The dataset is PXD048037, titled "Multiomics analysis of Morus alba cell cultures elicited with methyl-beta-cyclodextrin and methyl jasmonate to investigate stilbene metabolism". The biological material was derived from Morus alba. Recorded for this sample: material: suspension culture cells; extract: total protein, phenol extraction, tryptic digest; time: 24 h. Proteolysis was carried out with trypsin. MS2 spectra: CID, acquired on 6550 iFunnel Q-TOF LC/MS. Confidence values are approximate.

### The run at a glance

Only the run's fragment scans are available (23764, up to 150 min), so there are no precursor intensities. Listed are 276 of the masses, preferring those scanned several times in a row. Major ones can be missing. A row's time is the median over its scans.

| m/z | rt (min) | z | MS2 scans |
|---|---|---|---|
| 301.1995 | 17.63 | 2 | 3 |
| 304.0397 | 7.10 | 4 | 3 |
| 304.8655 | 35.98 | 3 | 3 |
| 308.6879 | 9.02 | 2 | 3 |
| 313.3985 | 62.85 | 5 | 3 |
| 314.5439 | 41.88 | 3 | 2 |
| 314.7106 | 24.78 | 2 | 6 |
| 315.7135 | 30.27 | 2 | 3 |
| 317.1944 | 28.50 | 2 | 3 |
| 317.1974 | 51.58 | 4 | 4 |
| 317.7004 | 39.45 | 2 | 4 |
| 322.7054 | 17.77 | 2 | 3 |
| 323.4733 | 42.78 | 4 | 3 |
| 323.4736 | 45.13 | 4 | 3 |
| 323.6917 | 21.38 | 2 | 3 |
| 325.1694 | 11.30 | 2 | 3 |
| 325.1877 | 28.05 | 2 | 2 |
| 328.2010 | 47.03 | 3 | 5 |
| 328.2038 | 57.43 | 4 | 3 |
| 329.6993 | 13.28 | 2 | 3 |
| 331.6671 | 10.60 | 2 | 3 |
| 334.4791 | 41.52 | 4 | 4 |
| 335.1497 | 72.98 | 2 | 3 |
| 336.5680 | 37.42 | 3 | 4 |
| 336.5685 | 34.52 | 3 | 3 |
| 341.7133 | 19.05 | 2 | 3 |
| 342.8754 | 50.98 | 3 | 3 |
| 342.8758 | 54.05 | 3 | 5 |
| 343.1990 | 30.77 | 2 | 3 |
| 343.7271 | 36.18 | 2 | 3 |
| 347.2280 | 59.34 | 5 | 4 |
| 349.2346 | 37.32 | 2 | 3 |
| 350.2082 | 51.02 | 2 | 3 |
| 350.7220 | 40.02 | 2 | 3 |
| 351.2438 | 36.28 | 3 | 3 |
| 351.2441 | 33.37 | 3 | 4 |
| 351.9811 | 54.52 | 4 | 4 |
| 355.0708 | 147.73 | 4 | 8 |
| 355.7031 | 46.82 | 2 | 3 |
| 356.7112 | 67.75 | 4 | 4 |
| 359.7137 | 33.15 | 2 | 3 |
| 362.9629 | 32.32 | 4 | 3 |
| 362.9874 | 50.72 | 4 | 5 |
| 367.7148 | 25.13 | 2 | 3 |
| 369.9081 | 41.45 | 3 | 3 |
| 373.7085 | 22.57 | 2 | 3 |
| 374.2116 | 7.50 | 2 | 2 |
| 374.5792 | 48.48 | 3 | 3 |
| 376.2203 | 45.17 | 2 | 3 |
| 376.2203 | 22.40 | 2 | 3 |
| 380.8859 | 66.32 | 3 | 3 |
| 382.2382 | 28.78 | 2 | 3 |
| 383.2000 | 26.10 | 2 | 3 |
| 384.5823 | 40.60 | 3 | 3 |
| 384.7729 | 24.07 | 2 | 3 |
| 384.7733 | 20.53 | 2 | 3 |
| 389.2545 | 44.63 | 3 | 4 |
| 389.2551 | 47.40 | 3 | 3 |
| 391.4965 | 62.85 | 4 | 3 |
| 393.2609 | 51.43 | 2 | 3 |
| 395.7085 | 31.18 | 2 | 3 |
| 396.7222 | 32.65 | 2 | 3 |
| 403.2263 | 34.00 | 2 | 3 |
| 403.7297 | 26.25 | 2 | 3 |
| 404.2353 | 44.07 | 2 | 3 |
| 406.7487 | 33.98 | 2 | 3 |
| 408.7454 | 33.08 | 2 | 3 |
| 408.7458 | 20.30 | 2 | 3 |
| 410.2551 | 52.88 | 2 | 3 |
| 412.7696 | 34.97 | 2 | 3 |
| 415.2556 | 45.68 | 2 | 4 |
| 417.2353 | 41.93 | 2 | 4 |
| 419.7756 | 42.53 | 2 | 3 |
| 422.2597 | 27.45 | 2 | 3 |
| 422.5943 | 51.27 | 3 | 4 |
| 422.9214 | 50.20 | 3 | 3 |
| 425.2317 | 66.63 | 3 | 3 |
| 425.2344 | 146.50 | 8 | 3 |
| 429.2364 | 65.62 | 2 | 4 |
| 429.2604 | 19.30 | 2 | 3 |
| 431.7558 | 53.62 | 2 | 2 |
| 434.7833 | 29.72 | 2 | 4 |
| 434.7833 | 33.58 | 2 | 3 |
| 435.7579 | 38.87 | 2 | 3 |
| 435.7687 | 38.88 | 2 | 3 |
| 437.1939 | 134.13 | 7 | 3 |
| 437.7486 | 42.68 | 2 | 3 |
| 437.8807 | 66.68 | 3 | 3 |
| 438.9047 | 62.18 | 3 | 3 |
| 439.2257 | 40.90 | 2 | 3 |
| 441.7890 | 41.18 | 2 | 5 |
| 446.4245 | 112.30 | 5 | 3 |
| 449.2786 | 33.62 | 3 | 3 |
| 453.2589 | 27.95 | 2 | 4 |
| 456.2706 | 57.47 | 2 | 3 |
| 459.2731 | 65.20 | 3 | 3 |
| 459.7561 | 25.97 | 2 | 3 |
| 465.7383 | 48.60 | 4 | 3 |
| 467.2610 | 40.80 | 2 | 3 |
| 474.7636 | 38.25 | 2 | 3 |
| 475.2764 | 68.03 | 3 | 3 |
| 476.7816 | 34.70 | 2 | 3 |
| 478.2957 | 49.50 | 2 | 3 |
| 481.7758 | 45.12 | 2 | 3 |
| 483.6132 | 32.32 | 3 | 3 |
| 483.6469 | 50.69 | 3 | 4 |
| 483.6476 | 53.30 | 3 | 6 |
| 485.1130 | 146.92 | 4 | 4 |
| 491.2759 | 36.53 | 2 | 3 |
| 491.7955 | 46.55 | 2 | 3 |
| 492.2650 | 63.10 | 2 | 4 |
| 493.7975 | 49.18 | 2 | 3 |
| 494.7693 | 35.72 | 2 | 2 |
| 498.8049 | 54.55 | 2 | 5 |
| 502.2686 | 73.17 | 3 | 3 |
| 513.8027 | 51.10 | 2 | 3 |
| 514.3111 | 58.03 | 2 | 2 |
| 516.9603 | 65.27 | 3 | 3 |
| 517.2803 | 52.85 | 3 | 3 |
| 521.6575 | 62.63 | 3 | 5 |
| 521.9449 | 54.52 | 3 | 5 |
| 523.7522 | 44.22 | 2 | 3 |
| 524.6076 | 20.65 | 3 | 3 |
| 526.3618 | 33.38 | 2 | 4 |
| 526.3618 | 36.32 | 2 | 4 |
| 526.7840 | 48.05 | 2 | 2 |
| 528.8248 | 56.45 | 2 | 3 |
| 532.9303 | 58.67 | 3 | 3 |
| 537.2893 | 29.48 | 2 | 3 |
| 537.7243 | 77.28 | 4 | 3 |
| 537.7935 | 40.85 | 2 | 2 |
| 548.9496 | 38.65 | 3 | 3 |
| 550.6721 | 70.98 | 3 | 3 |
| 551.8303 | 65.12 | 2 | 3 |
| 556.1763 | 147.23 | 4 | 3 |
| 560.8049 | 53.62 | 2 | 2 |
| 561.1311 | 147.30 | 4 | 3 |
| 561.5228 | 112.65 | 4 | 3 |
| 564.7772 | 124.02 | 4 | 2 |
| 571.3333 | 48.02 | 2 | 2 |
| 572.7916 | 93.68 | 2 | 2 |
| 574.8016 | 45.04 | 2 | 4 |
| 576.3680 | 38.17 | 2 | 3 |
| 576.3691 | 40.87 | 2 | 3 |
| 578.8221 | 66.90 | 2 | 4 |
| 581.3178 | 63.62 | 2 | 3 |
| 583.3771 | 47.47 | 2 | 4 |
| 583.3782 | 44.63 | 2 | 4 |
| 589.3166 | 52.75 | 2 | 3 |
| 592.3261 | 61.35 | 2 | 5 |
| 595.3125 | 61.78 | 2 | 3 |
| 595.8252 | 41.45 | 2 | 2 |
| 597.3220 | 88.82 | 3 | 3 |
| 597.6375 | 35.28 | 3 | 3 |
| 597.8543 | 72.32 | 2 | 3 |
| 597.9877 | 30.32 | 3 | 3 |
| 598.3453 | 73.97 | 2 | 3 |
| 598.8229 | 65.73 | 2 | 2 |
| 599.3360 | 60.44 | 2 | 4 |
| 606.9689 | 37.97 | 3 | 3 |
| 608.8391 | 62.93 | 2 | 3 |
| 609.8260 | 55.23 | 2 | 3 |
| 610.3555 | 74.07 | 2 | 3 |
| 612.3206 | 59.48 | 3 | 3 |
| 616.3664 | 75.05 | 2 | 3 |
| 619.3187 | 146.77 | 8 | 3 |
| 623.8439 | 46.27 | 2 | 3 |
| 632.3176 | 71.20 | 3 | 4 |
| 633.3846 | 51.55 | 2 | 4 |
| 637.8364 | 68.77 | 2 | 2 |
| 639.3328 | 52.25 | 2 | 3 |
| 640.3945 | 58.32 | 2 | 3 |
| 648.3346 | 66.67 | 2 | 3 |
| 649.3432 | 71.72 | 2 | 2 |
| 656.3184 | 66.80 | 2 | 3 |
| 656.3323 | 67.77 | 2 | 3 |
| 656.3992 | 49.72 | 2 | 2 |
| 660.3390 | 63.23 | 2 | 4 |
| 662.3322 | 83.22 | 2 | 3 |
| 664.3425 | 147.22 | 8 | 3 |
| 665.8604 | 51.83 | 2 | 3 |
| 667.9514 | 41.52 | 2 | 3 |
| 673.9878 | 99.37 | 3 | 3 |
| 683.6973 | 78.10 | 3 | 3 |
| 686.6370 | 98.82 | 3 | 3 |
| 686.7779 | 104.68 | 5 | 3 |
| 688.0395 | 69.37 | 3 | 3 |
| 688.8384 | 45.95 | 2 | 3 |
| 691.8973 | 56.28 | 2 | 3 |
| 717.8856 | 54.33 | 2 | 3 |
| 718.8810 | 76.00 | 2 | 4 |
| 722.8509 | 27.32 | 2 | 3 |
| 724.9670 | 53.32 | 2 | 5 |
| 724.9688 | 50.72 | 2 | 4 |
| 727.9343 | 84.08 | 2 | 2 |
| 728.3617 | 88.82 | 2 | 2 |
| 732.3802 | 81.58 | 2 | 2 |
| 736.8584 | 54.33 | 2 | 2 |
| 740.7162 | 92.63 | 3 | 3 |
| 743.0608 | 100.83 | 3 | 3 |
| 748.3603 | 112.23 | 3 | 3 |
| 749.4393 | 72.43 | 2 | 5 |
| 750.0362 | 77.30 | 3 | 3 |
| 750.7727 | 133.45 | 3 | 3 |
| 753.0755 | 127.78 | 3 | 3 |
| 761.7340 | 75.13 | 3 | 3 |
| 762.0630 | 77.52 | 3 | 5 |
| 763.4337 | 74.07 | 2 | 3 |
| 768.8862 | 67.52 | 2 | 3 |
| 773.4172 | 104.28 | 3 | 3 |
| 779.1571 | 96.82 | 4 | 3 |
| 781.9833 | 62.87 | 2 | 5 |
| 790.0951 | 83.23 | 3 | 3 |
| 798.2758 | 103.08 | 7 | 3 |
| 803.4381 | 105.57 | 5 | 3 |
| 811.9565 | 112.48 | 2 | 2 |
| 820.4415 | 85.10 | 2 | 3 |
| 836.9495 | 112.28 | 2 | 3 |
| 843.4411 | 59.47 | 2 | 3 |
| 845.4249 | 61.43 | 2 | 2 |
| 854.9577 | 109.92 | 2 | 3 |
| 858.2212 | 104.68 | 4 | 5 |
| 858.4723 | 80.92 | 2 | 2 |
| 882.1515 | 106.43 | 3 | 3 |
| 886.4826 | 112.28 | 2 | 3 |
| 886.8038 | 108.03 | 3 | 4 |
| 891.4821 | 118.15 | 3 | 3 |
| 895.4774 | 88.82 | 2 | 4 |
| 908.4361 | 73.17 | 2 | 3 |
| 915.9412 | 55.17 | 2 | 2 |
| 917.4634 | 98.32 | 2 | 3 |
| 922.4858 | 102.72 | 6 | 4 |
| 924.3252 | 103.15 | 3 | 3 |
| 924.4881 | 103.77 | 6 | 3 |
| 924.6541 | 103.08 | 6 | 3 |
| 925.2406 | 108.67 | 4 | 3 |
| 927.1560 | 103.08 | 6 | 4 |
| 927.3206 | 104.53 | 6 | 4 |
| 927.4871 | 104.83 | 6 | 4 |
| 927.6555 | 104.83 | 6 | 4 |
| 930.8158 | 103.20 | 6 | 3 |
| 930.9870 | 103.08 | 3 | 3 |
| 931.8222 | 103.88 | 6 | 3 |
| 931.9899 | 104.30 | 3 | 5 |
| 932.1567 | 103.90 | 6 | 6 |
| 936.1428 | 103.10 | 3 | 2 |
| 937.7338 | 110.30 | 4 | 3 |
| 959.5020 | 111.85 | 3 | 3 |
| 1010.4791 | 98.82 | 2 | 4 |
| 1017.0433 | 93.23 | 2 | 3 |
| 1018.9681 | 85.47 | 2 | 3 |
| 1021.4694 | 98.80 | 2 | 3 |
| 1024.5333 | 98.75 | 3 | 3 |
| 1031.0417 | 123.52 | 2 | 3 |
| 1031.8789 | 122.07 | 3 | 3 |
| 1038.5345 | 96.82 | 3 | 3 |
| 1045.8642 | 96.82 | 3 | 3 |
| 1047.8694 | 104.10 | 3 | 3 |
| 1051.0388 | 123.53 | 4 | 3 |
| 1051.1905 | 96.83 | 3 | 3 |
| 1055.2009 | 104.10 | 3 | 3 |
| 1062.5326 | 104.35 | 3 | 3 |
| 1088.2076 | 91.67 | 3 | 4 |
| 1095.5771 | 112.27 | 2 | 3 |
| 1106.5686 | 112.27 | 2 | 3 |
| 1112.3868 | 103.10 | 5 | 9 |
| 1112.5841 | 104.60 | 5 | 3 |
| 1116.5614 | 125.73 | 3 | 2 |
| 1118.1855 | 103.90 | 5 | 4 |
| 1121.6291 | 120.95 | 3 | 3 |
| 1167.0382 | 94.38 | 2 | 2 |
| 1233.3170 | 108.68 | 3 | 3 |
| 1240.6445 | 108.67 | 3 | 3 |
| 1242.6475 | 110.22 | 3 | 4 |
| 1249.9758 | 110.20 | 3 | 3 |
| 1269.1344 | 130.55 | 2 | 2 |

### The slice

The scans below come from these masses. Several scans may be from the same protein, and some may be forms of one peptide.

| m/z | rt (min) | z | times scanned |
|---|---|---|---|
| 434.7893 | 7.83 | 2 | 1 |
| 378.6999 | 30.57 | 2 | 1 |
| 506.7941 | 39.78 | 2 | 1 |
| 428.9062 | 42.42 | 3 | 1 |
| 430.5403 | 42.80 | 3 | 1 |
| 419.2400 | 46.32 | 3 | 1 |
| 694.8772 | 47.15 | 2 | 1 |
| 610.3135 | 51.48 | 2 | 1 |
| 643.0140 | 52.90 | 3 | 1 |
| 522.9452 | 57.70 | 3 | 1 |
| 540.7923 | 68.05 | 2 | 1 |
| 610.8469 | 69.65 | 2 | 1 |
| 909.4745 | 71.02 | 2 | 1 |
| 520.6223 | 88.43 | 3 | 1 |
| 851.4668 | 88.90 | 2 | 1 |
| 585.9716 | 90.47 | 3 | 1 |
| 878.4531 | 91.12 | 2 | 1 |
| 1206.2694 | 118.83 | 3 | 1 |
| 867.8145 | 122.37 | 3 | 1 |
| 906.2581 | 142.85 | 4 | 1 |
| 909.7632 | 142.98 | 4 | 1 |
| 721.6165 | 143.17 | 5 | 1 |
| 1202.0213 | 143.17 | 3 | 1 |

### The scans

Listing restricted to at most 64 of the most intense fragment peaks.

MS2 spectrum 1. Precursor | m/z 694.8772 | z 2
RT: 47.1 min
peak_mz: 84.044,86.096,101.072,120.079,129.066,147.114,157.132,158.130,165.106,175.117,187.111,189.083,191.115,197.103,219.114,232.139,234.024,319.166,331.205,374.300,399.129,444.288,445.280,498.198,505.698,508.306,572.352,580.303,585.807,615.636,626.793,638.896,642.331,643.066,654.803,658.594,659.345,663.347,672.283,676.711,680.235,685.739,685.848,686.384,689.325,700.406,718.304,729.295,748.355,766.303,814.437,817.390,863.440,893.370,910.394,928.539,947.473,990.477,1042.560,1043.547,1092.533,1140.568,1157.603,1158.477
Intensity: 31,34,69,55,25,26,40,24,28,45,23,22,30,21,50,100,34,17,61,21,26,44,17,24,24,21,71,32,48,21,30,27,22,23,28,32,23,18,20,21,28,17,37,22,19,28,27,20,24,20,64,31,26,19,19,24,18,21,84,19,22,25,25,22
Peptide call: AFQDLNQGAIVGR - very likely
Protein: Succinate-semialdehyde dehydrogenase (Acetylating) (L484_013106, W9RCD5, Morus notabilis)
What each peak is: 84.044 = Q-NH3 immonium, 86.096 = L/I immonium, 120.079 = F immonium, 129.066 = internal GA, 175.117 = y1, 191.115 = a2, 219.114 = b2, 232.139 = y2, 331.205 = y3, 444.288 = y4, 572.352 = y6, 585.807 = y11^2, 659.345 = y12^2, 672.283 = b6-NH3, 685.848 = parent-H2O^2, 689.325 = b6, 700.406 = y7, 814.437 = y8, 817.390 = b7, 1042.560 = y10, 1140.568 = b11-NH3, 1157.603 = b11

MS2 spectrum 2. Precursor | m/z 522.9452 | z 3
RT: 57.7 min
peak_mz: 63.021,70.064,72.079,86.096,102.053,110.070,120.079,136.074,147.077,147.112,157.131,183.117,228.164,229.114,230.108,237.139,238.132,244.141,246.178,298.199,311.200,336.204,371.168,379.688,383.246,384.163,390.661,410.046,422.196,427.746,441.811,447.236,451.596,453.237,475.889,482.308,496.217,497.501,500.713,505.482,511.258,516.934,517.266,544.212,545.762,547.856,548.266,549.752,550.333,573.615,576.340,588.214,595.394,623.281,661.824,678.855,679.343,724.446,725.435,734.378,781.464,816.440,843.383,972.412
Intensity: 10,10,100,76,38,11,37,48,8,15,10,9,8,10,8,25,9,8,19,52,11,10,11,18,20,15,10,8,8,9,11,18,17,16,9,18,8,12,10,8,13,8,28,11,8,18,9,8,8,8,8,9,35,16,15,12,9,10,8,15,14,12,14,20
Peptide call: [-17.0265]-QVFHQYGELVHVK - very likely
Protein: a variant or close relative of Polyadenylate-binding protein RBP45 (L484_017833, W9QQ20, Morus notabilis)
What each peak is: 72.079 = V immonium, 86.096 = L/I immonium, 110.070 = H immonium, 120.079 = F immonium, 136.074 = Y immonium, 147.112 = y1, 246.178 = y2, 298.199 = y5^2, 336.204 = internal VHV, 383.246 = y3, 422.196 = b7^2, 482.308 = y4, 516.934 = parent-H2O^3, 517.266 = parent-NH3^3, 595.394 = y5, 623.281 = b5, 678.855 = y11^2, 724.446 = y6, 781.464 = y7, 843.383 = b7, 972.412 = b8

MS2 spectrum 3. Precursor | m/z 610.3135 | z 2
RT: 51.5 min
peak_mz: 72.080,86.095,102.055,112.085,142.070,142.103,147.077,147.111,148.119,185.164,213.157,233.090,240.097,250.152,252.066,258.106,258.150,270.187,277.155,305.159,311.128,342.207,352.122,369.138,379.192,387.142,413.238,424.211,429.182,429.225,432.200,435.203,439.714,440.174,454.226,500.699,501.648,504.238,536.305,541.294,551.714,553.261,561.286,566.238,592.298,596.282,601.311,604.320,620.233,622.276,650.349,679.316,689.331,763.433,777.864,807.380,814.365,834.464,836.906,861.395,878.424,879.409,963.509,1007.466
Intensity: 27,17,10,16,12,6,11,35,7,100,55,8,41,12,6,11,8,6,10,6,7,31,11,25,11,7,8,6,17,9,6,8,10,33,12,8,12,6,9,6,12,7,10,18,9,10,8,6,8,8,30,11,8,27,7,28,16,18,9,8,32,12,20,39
Peptide call: VLEAQIMMER - near certain
Protein: Glycine-rich RNA-binding, abscisic acid-inducible protein (L484_017027, W9RWS5, Morus notabilis)
What each peak is: 72.080 = V immonium, 86.095 = L/I immonium, 102.055 = E immonium, 112.085 = R-NH3 immonium, 185.164 = a2, 213.157 = b2, 342.207 = b3, 413.238 = b4, 435.203 = y3, 439.714 = y7^2, 504.238 = y8^2, 541.294 = b5, 566.238 = y4, 601.311 = parent-H2O^2, 679.316 = y5, 807.380 = y6, 861.395 = y7-NH3, 878.424 = y7, 1007.466 = y8
Another precursor seems to contribute: EQEAINFLEK (2+, m/z 610.81): 147.111 = y1, 258.106 = b2, 536.305 = y4, 650.349 = y5, 763.433 = y6, 834.464 = y7, 963.509 = y8

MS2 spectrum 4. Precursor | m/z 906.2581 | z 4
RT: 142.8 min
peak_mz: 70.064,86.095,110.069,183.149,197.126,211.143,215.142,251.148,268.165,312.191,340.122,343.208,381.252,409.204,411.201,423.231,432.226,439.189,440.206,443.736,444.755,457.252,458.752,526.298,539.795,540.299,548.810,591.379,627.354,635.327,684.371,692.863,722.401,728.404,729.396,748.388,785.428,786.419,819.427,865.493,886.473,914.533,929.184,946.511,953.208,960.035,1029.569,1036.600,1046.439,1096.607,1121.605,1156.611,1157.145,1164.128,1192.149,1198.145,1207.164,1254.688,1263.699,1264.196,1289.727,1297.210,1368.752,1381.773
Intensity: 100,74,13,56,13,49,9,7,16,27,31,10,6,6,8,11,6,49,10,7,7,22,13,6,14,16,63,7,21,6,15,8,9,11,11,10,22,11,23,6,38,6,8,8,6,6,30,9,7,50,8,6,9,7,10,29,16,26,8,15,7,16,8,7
Peptide call: DSHVPVLAPLPIGFAVFMVHLATIPITGTGINPAR - near certain
Protein: a variant or close relative of Aquaporin PIP2-7 (L484_008370, W9RXC2, Morus notabilis)
What each peak is: 70.064 = P immonium, 86.095 = L/I immonium, 110.069 = H immonium, 183.149 = internal PL-CO, 197.126 = internal VP, 211.143 = internal PL, 251.148 = internal HL, 268.165 = internal PIG, 312.191 = internal TIP, 340.122 = b3, 343.208 = y3, 423.231 = internal HLAT, 439.189 = b4, 443.736 = y9^2, 457.252 = y4, 458.752 = b9^2, 539.795 = y11-H2O^2, 540.299 = y11-NH3^2, 548.810 = y11^2, 627.354 = y6, 635.327 = b6, 722.401 = b14^2, 728.404 = y7, 748.388 = b7, 785.428 = y8, 819.427 = b8, 886.473 = y9, 946.511 = b18^2, 1029.569 = b10, 1096.607 = y11, 1192.149 = y23^2, 1198.145 = b23-H2O^2, 1207.164 = b23^2, 1254.688 = b24-H2O^2, 1263.699 = b24^2, 1264.196 = b24^2+i, 1297.210 = y25^2, 1368.752 = b26^2, 1381.773 = y14

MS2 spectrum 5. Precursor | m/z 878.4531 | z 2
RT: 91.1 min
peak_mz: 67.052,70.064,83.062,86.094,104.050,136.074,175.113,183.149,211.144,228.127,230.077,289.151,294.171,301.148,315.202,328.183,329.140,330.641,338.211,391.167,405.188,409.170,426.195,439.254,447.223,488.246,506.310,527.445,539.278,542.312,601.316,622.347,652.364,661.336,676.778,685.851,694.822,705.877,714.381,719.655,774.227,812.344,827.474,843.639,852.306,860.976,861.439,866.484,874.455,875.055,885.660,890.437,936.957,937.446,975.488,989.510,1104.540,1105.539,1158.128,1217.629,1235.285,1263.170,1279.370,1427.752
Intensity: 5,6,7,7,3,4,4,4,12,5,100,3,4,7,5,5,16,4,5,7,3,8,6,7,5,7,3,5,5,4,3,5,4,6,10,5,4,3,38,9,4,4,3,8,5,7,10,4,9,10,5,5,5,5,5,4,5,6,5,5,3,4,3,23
Peptide call: DNVPLIDVTQFGYFK - near certain
Protein: Large ribosomal subunit protein uL15/eL18 domain-containing protein (L484_000089, W9RTX6, Morus notabilis)
What each peak is: 70.064 = P immonium, 86.094 = L/I immonium, 136.074 = Y immonium, 183.149 = internal PL-CO, 211.144 = internal PL, 230.077 = b2, 301.148 = a3, 329.140 = b3, 409.170 = b4-NH3, 426.195 = b4, 439.254 = internal PLID, 539.278 = b5, 652.364 = b6, 661.336 = y5, 705.877 = y12-NH3^2, 714.381 = y12^2, 890.437 = y7, 989.510 = y8, 1104.540 = y9, 1105.539 = y9+i, 1217.629 = y10, 1427.752 = y12

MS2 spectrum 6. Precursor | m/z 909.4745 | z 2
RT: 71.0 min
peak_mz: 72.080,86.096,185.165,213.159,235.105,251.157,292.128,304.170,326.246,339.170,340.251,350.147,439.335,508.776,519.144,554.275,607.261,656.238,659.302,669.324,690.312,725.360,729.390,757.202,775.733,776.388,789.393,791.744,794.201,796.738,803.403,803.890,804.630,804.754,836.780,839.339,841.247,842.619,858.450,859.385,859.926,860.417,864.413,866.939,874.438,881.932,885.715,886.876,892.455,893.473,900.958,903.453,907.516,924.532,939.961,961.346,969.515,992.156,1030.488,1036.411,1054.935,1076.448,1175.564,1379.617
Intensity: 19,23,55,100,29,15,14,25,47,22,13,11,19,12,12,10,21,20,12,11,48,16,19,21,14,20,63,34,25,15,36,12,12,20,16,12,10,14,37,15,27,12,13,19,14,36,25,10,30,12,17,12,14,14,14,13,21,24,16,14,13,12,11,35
Peptide call: IVIIPDHYIFTSDER - very likely
Protein: 3-isopropylmalate dehydratase (L484_011268, W9RYX0, Morus notabilis)
What each peak is: 72.080 = V immonium, 86.096 = L/I immonium, 185.165 = a2, 213.159 = b2, 326.246 = b3, 350.147 = internal PDH, 439.335 = b4, 607.261 = y5, 690.312 = y11^2, 803.403 = y13^2, 900.958 = parent-NH3^2, 1030.488 = y8, 1379.617 = y11

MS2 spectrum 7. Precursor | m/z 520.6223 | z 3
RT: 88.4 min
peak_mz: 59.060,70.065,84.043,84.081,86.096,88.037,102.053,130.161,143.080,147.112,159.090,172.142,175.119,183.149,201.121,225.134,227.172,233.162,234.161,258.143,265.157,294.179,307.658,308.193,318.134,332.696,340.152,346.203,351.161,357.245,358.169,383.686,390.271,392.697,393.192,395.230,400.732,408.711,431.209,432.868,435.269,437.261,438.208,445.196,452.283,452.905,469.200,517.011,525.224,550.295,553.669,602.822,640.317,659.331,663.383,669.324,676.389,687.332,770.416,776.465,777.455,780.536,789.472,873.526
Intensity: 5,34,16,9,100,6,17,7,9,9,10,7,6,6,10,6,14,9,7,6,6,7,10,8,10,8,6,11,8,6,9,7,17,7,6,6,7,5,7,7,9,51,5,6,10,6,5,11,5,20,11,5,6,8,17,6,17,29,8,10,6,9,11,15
Peptide call: NKDSLEPLLDFLR - near certain
Protein: Sucrose synthase (L484_011123, W9QMM2, Morus notabilis)
What each peak is: 70.065 = P immonium, 84.043 = E-H2O immonium, 84.081 = K-NH3 immonium, 86.096 = L/I immonium, 102.053 = E immonium, 175.119 = y1, 225.134 = b2-H2O, 358.169 = b3, 383.686 = b7-H2O^2, 392.697 = b7^2, 435.269 = y3, 437.261 = y7^2, 445.196 = b4, 550.295 = y4, 659.331 = a6, 663.383 = y5, 669.324 = b6-H2O, 687.332 = b6, 776.465 = y6, 873.526 = y7

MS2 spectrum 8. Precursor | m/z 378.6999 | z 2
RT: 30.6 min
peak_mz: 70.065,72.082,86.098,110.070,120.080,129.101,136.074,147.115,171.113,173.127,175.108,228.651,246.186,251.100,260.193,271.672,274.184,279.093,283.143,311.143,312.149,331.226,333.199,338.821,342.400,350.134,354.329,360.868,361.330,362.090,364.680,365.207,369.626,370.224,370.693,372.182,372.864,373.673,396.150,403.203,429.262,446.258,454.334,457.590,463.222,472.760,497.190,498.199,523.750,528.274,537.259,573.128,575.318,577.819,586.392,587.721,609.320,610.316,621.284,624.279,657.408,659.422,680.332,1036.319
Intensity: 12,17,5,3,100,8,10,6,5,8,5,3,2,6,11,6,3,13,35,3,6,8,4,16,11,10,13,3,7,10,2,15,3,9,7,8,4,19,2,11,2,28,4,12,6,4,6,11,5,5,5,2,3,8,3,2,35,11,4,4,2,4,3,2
Peptide call: not identified

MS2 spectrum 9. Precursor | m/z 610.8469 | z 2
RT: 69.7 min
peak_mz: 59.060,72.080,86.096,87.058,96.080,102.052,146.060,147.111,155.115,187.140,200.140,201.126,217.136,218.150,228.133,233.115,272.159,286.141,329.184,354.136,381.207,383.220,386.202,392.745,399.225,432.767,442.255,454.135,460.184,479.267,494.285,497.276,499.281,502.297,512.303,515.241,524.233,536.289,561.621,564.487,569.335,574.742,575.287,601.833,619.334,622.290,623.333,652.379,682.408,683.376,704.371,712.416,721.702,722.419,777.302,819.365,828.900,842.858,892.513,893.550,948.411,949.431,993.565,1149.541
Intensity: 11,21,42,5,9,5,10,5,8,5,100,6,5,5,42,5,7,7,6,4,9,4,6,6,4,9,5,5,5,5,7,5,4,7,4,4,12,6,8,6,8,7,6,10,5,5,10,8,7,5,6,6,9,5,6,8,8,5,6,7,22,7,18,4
Peptide call: NITGLVELYAK - near certain
Protein: Sucrose synthase (L484_011123, W9QMM2, Morus notabilis)
What each peak is: 72.080 = V immonium, 86.096 = L/I immonium, 147.111 = y1, 200.140 = a2, 201.126 = y2-NH3, 218.150 = y2, 228.133 = b2, 272.159 = internal ITG, 329.184 = b3, 381.207 = y3, 386.202 = b4, 399.225 = internal GLVE, 497.276 = y9^2, 499.281 = b5, 601.833 = parent-H2O^2, 623.333 = y5, 722.419 = y6, 892.513 = y8, 993.565 = y9

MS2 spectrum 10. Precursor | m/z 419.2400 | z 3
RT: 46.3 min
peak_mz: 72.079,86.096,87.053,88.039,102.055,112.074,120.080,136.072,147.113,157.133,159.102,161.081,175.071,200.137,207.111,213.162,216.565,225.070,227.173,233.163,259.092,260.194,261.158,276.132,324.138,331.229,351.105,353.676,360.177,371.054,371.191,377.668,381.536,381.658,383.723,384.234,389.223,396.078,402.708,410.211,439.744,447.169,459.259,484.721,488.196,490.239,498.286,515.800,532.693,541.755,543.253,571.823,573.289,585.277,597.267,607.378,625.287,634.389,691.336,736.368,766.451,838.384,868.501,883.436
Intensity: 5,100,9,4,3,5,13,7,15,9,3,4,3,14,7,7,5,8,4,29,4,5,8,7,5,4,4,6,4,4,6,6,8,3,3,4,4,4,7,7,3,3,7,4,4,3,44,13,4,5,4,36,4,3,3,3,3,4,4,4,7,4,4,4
Peptide call: IFGATHAINALK - very likely
Protein: Succinate-semialdehyde dehydrogenase (Acetylating) (L484_013106, W9RCD5, Morus notabilis)
What each peak is: 86.096 = L/I immonium, 120.080 = F immonium, 147.113 = y1, 233.163 = a2, 260.194 = y2, 261.158 = b2, 276.132 = internal FGA, 331.229 = y3, 389.223 = b4, 498.286 = y10^2, 571.823 = y11^2, 766.451 = y7

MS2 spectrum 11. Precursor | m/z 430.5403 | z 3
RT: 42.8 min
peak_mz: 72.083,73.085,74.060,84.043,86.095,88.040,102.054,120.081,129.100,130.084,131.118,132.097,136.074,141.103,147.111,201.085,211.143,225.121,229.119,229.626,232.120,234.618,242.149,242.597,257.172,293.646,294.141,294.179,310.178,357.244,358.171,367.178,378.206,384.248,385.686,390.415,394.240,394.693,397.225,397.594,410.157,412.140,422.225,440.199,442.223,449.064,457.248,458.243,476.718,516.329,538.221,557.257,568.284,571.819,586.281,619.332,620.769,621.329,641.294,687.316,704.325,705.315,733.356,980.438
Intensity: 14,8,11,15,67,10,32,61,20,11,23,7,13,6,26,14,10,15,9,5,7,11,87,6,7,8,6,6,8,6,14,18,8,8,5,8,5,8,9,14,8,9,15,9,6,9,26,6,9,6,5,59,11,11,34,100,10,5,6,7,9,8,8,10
Peptide call: KPDTDFEFYK - near certain
Protein: 26S protease regulatory subunit 6B-like protein (L484_018812, W9R6T4, Morus notabilis)
What each peak is: 74.060 = y1^2, 84.043 = E-H2O immonium, 88.040 = D immonium, 102.054 = E immonium, 120.081 = F immonium, 136.074 = Y immonium, 147.111 = y1, 293.646 = y4^2, 310.178 = y2, 358.171 = y5-H2O^2, 367.178 = y5^2, 442.223 = b4, 457.248 = y3, 557.257 = b5, 568.284 = y4-H2O, 586.281 = y4, 704.325 = b6, 733.356 = y5, 980.438 = b8

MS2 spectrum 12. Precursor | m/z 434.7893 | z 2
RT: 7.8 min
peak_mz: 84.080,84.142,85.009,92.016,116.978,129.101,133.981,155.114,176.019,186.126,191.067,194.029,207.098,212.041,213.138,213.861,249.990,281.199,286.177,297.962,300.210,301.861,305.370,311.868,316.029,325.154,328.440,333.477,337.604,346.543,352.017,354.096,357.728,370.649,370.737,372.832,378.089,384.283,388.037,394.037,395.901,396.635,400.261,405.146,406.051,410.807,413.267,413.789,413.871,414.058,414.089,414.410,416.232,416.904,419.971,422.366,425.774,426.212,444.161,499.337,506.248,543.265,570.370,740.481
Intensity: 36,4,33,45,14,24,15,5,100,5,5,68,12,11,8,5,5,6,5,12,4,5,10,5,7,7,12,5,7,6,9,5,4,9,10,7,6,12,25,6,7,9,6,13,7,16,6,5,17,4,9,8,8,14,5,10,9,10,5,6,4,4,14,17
Peptide call: KGIAVKPR - very likely
Protein: procollagen-proline 4-dioxygenase (L484_011286, W9SGN4, Morus notabilis)
What each peak is: 84.080 = K-NH3 immonium, 186.126 = b2, 281.199 = b3-H2O, 370.737 = y7^2, 400.261 = y3, 499.337 = y4, 570.370 = y5, 740.481 = y7

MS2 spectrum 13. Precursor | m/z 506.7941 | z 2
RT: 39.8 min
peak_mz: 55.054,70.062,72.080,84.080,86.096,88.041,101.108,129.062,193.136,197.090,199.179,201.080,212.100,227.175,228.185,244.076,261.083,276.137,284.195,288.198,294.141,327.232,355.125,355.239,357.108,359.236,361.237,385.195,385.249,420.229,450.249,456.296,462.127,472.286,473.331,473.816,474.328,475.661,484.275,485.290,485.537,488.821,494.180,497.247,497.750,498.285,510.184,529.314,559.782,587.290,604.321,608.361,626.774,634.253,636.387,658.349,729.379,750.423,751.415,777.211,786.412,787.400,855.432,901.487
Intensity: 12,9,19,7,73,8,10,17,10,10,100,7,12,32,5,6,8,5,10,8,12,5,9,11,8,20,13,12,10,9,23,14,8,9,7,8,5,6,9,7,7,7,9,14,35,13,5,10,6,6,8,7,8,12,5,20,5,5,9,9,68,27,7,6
Peptide call: LLGAEGSPIR - near certain
Protein: Kynurenine formamidase (L484_027457, W9S644, Morus notabilis)
What each peak is: 70.062 = P immonium, 86.096 = L/I immonium, 199.179 = a2, 227.175 = b2, 284.195 = b3, 288.198 = y2, 355.239 = b4, 385.195 = y8-NH3^2, 385.249 = y3, 450.249 = y9^2, 472.286 = y4, 484.275 = b5, 498.285 = parent-NH3^2, 529.314 = y5, 658.349 = y6, 729.379 = y7, 786.412 = y8

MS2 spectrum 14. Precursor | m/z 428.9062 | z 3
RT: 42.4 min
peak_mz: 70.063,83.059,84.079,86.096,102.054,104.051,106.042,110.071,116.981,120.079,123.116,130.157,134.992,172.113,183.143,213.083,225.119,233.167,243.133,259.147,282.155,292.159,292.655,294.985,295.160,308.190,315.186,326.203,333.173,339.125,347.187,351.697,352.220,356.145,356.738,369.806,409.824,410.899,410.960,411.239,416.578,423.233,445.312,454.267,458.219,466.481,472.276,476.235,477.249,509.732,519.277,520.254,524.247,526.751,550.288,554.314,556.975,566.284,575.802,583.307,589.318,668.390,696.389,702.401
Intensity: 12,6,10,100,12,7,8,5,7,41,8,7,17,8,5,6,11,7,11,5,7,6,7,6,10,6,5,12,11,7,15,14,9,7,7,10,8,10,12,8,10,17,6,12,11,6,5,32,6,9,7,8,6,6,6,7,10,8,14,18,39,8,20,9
Peptide call: KVPEELLEEAK - near certain
Protein: Proteasome subunit alpha type (L484_013680, W9QQK4, Morus notabilis)
What each peak is: 70.063 = P immonium, 84.079 = K-NH3 immonium, 86.096 = L/I immonium, 102.054 = E immonium, 243.133 = internal EL, 292.159 = b5^2, 295.160 = y5^2, 347.187 = y3, 356.145 = internal PEE, 423.233 = parent-NH3^3, 454.267 = b4, 458.219 = y4-H2O, 476.235 = y4, 566.284 = b5-NH3, 583.307 = b5, 589.318 = y5, 696.389 = b6, 702.401 = y6

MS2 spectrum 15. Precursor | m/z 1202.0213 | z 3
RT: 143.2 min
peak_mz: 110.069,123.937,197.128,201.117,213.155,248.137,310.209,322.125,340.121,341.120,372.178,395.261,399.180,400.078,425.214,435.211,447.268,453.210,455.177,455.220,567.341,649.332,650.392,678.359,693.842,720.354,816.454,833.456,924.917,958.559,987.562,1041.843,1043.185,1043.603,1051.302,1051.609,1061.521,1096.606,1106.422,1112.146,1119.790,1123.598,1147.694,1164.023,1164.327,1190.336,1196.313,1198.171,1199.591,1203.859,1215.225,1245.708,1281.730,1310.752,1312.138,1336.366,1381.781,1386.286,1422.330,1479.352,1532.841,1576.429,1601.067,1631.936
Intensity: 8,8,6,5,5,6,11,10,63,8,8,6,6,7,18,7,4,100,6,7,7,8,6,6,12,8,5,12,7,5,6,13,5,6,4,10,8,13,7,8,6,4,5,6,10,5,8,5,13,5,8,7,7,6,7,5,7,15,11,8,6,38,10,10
Peptide call: DSHIPVLAPLPIGFAVFVVHLATIPITGTGINPAR - very likely
Protein: Aquaporin PIP2-7 (L484_008370, W9RXC2, Morus notabilis)
What each peak is: 110.069 = H immonium, 197.128 = internal PV, 340.121 = b3, 425.214 = a4, 453.210 = b4, 649.332 = b6, 816.454 = y16^2, 833.456 = b8, 1043.603 = b10, 1096.606 = y11, 1112.146 = b21^2, 1198.171 = b23^2, 1245.708 = b24-H2O^2, 1310.752 = b13, 1381.781 = y14, 1386.286 = y27^2, 1576.429 = y31^2, 1631.936 = y16

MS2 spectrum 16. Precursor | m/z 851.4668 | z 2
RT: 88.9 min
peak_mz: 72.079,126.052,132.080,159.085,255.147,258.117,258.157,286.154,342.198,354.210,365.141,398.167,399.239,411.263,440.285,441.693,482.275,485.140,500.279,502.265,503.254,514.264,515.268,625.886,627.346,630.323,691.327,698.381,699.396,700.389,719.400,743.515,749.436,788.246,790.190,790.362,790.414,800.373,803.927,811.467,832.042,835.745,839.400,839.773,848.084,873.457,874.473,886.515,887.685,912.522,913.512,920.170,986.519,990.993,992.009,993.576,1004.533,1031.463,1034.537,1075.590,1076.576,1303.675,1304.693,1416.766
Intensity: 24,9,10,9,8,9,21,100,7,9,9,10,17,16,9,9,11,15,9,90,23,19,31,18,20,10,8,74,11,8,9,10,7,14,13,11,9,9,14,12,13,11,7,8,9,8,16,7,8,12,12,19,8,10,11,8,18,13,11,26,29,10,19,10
Peptide call: VWLDIYTLPVPGSGGK - near certain
Protein: 3-isopropylmalate dehydratase (L484_011268, W9RYX0, Morus notabilis)
What each peak is: 72.079 = V immonium, 258.157 = a2, 286.154 = b2, 342.198 = internal LDI, 399.239 = b3, 502.265 = y6, 514.264 = b4, 627.346 = b5, 698.381 = y8, 700.389 = y14-NH3^2, 790.414 = b6, 811.467 = y9, 873.457 = b7-H2O, 912.522 = y10, 986.519 = b8-H2O, 1004.533 = b8, 1075.590 = y11, 1303.675 = y13, 1416.766 = y14

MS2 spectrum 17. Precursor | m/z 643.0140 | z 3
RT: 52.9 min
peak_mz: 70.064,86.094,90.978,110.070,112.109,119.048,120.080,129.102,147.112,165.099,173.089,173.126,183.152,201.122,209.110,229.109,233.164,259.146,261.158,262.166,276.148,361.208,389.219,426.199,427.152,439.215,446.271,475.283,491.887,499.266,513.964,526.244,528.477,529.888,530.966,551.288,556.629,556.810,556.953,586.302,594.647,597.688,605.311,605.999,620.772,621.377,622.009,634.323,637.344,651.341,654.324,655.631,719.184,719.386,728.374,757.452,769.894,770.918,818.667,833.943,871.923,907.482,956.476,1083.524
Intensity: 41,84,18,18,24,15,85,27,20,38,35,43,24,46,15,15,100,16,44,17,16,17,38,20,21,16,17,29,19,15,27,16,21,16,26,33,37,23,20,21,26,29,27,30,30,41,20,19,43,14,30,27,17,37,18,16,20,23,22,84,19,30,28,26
Against scan 10, the neutral mass is about 671.32 Da heavier. The peaks in common include that scan's b2, b4 and y1. Moved by the same mass, divided by the ion's charge: scan 10's y10^2 to 833.943 (y16^2 here), y11^2 to 907.482 (y17^2 here).
Peptide call: IFGATHAINALKEDAVEK - very likely
Protein: Succinate-semialdehyde dehydrogenase (Acetylating) (L484_013106, W9RCD5, Morus notabilis)
What each peak is: 86.094 = L/I immonium, 110.070 = H immonium, 120.080 = F immonium, 129.102 = y1-H2O, 147.112 = y1, 233.164 = a2, 261.158 = b2, 389.219 = b4, 637.344 = parent-NH3^3, 719.386 = y13^2, 833.943 = y16^2, 907.482 = y17^2

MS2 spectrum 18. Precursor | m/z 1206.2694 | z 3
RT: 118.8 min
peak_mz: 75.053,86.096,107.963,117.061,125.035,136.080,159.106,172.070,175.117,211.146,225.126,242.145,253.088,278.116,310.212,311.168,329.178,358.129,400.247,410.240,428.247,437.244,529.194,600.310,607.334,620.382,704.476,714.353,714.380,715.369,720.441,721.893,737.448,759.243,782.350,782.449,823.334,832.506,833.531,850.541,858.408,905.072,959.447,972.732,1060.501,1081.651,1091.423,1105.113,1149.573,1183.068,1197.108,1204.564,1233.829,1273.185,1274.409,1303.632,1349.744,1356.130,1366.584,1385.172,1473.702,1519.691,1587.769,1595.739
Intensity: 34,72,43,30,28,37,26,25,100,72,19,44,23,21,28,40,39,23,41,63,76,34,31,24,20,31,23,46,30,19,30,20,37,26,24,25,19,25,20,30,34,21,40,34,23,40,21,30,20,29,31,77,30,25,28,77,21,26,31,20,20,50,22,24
Peptide call: IQSVPLVIGQFMEMVDQNNGIVGSTTGSNYYVR - very likely
Protein: 26S protease regulatory subunit 6B-like protein (L484_018812, W9R6T4, Morus notabilis)
What each peak is: 86.096 = L/I immonium, 172.070 = internal NG, 175.117 = y1, 225.126 = b2-NH3, 242.145 = b2, 310.212 = internal VPL, 311.168 = b3-H2O, 329.178 = b3, 410.240 = b4-H2O, 428.247 = b4, 437.244 = y3, 600.310 = y4, 620.382 = b6-H2O, 714.353 = y5, 720.441 = b7-NH3, 737.448 = b7, 850.541 = b8, 858.408 = y7, 959.447 = y8, 1060.501 = y9, 1204.564 = y11, 1303.632 = y12, 1473.702 = y14, 1587.769 = y15

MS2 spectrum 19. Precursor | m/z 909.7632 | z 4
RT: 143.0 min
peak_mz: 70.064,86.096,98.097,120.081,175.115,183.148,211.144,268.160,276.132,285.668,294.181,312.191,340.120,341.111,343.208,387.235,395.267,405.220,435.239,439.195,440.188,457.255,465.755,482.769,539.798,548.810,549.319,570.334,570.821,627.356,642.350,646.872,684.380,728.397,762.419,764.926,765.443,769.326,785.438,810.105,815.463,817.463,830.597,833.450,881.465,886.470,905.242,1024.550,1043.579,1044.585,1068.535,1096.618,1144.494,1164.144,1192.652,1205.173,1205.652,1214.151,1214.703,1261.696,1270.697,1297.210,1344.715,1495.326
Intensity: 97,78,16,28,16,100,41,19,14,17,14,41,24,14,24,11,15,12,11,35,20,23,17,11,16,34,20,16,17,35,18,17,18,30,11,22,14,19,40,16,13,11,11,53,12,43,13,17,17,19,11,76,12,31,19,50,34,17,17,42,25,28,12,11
Peptide call: none found

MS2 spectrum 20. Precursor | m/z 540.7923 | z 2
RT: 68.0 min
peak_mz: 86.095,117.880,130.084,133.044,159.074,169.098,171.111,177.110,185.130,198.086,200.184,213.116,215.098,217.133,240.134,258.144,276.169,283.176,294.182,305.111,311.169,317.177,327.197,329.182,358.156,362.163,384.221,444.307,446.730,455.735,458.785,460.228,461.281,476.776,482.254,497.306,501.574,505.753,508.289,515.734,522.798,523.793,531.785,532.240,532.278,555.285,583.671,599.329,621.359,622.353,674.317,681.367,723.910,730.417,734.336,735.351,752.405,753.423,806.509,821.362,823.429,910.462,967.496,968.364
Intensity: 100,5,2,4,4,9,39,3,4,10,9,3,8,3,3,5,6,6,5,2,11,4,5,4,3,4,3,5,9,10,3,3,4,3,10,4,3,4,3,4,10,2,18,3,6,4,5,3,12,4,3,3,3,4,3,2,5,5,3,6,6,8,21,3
Peptide call: IGSAMLDVFK - near certain
Protein: Succinyl-CoA ligase [ADP-forming] subunit alpha-1 (L484_007390, W9QCQ9, Morus notabilis)
What each peak is: 86.095 = L/I immonium, 130.084 = y1-NH3, 159.074 = internal SA, 171.111 = b2, 240.134 = b3-H2O, 258.144 = b3, 276.169 = y2-H2O, 294.182 = y2, 311.169 = b4-H2O, 329.182 = b4, 446.730 = y8-H2O^2, 455.735 = y8^2, 460.228 = b5, 531.785 = parent-H2O^2, 532.278 = parent-NH3^2, 555.285 = b6-H2O, 621.359 = y5, 752.405 = y6, 823.429 = y7, 910.462 = y8, 967.496 = y9

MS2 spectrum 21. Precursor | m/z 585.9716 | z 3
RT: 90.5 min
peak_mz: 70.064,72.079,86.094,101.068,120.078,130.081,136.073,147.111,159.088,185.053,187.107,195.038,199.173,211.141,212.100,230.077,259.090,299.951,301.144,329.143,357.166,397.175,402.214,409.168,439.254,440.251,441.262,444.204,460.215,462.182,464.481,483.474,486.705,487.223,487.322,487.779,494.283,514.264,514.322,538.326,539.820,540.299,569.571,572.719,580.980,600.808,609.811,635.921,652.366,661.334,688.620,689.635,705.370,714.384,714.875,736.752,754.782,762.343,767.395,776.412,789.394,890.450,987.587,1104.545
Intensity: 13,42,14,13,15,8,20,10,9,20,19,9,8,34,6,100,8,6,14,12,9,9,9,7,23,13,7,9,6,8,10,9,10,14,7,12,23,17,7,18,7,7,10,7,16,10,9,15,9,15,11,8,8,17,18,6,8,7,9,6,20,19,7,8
Same neutral mass as scan 5, in a different charge state. Recurring here: scan 5's b2, b3, b6, y5, y7, y9 and y12^2.
Peptide call: DNVPLIDVTQFGYFK - near certain
Protein: Large ribosomal subunit protein uL15/eL18 domain-containing protein (L484_000089, W9RTX6, Morus notabilis)
What each peak is: 70.064 = P immonium, 72.079 = V immonium, 86.094 = L/I immonium, 120.078 = F immonium, 136.073 = Y immonium, 147.111 = y1, 230.077 = b2, 329.143 = b3, 409.168 = b4-NH3, 439.254 = internal PLID, 514.264 = y4, 538.326 = internal PLIDV, 600.808 = y10-NH3^2, 652.366 = b6, 661.334 = y5, 705.370 = y12-H2O^2, 714.384 = y12^2, 767.395 = b7, 789.394 = y6, 890.450 = y7, 1104.545 = y9

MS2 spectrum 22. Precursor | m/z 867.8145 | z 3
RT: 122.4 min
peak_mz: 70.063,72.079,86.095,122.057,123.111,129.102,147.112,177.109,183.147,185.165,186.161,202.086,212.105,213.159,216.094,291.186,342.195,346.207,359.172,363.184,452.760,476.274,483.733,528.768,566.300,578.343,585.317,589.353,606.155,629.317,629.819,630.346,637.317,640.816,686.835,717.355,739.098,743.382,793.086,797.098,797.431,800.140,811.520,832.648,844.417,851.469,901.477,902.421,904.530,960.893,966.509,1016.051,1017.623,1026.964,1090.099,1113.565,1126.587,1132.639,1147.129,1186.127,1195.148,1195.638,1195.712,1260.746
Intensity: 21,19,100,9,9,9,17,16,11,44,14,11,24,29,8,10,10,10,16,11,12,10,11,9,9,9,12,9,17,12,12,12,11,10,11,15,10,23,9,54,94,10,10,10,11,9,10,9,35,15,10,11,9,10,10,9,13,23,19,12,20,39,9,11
Peptide call: VIPNFPKPGIMFQDITTLLLDTK - very likely
Protein: adenine phosphoribosyltransferase (L484_005256, W9QXV7, Morus notabilis)
What each peak is: 70.063 = P immonium, 72.079 = V immonium, 86.095 = L/I immonium, 129.102 = y1-H2O, 147.112 = y1, 185.165 = a2, 213.159 = b2, 359.172 = internal PNF, 363.184 = y3, 476.274 = y4, 589.353 = y5, 797.098 = y21^3, 797.431 = y21^3+i, 904.530 = y8, 1016.051 = y18^2, 1017.623 = y9, 1132.639 = y10, 1186.127 = y21-H2O^2, 1195.148 = y21^2

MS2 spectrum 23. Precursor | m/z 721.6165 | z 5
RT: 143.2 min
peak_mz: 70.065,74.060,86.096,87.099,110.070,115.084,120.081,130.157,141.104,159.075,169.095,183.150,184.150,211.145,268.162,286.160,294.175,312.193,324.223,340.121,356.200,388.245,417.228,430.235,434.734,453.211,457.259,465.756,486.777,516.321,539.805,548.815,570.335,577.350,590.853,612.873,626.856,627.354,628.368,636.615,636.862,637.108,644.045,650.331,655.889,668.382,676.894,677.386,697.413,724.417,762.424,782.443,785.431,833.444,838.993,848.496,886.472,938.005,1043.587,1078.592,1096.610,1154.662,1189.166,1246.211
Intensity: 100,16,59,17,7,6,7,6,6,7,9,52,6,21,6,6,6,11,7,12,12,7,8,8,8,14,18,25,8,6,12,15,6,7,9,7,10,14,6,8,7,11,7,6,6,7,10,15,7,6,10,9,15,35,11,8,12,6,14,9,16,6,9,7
The same neutral mass as scan 15, at another charge and at about the same time. Recurring here: that scan's b3, b4, b8, b10 and y11.
Peptide call: DSHIPVLAPLPIGFAVFVVHLATIPITGTGINPAR - very likely
Protein: Aquaporin PIP2-7 (L484_008370, W9RXC2, Morus notabilis)
What each peak is: 70.065 = P immonium, 74.060 = T immonium, 86.096 = L/I immonium, 110.070 = H immonium, 120.081 = F immonium, 159.075 = internal TG, 183.150 = internal IP-CO, 211.145 = internal IP, 312.193 = internal TIP, 340.121 = b3, 417.228 = b8^2, 434.734 = y9-H2O^2, 453.211 = b4, 457.259 = y4, 465.756 = b9^2, 539.805 = y11-H2O^2, 548.815 = y11^2, 570.335 = y5, 627.354 = y6, 655.889 = b13^2, 762.424 = b7, 785.431 = y8, 833.444 = b8, 886.472 = y9, 1043.587 = b10, 1078.592 = y11-H2O, 1096.610 = y11, 1189.166 = b23-H2O^2

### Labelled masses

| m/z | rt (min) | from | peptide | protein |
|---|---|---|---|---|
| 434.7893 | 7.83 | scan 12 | KGIAVKPR | procollagen-proline 4-dioxygenase (W9SGN4) |
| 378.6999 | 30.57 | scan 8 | not assigned | - |
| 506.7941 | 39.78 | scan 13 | LLGAEGSPIR | Kynurenine formamidase (W9S644) |
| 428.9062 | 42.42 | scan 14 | KVPEELLEEAK | Proteasome subunit alpha type (W9QQK4) |
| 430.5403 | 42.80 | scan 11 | KPDTDFEFYK | 26S protease regulatory subunit 6B-like protein (W9R6T4) |
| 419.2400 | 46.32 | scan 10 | IFGATHAINALK | Succinate-semialdehyde dehydrogenase (Acetylating) (W9RCD5) |
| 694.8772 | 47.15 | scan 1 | AFQDLNQGAIVGR | Succinate-semialdehyde dehydrogenase (Acetylating) (W9RCD5) |
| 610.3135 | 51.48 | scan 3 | VLEAQIMMER | Glycine-rich RNA-binding, abscisic acid-inducible protein (W9RWS5) |
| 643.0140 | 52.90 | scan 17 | IFGATHAINALKEDAVEK | Succinate-semialdehyde dehydrogenase (Acetylating) (W9RCD5) |
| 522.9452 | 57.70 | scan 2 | [-17.0265]-QVFHQYGELVHVK | a variant or close relative of Polyadenylate-binding protein RBP45 (W9QQ20) |
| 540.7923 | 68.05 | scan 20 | IGSAMLDVFK | Succinyl-CoA ligase [ADP-forming] subunit alpha-1 (W9QCQ9) |
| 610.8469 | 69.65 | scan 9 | NITGLVELYAK | Sucrose synthase (W9QMM2) |
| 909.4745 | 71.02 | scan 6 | IVIIPDHYIFTSDER | 3-isopropylmalate dehydratase (W9RYX0) |
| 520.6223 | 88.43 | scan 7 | NKDSLEPLLDFLR | Sucrose synthase (W9QMM2) |
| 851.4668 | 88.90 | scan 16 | VWLDIYTLPVPGSGGK | 3-isopropylmalate dehydratase (W9RYX0) |
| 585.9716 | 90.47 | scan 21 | DNVPLIDVTQFGYFK | Large ribosomal subunit protein uL15/eL18 domain-containing protein (W9RTX6) |
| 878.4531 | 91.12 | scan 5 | DNVPLIDVTQFGYFK | Large ribosomal subunit protein uL15/eL18 domain-containing protein (W9RTX6) |
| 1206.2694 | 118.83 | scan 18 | IQSVPLVIGQFMEMVDQNNGIVGSTTGSNYYVR | 26S protease regulatory subunit 6B-like protein (W9R6T4) |
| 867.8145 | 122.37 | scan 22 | VIPNFPKPGIMFQDITTLLLDTK | adenine phosphoribosyltransferase (W9QXV7) |
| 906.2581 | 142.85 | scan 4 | DSHVPVLAPLPIGFAVFMVHLATIPITGTGINPAR | a variant or close relative of Aquaporin PIP2-7 (W9RXC2) |
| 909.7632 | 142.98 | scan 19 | not assigned | - |
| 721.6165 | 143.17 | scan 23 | DSHIPVLAPLPIGFAVFVVHLATIPITGTGINPAR | Aquaporin PIP2-7 (W9RXC2) |
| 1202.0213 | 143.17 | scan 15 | DSHIPVLAPLPIGFAVFVVHLATIPITGTGINPAR | Aquaporin PIP2-7 (W9RXC2) |

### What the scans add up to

- Scans 1, 10 and 17: 3 peptides of Succinate-semialdehyde dehydrogenase (Acetylating) (L484_013106, W9RCD5, Morus notabilis). These scans cover residues 322-339 and 443-455 of its 461 residues.
- Scans 4, 15 and 23: 2 peptides of Aquaporin PIP2-7 (L484_008370, W9RXC2, Morus notabilis) or of its close relatives.
- Scans 6 and 16: 2 peptides of 3-isopropylmalate dehydratase (L484_011268, W9RYX0, Morus notabilis). These scans cover residues 126-140 and 440-455 of its 546 residues.
- Scans 7 and 9: 2 peptides of Sucrose synthase (L484_011123, W9QMM2, Morus notabilis). These scans cover residues 76-88 and 489-499 of its 714 residues.
- Scans 11 and 18: 2 peptides of 26S protease regulatory subunit 6B-like protein (L484_018812, W9R6T4, Morus notabilis). These scans cover residues 84-116 and 388-397 of its 397 residues.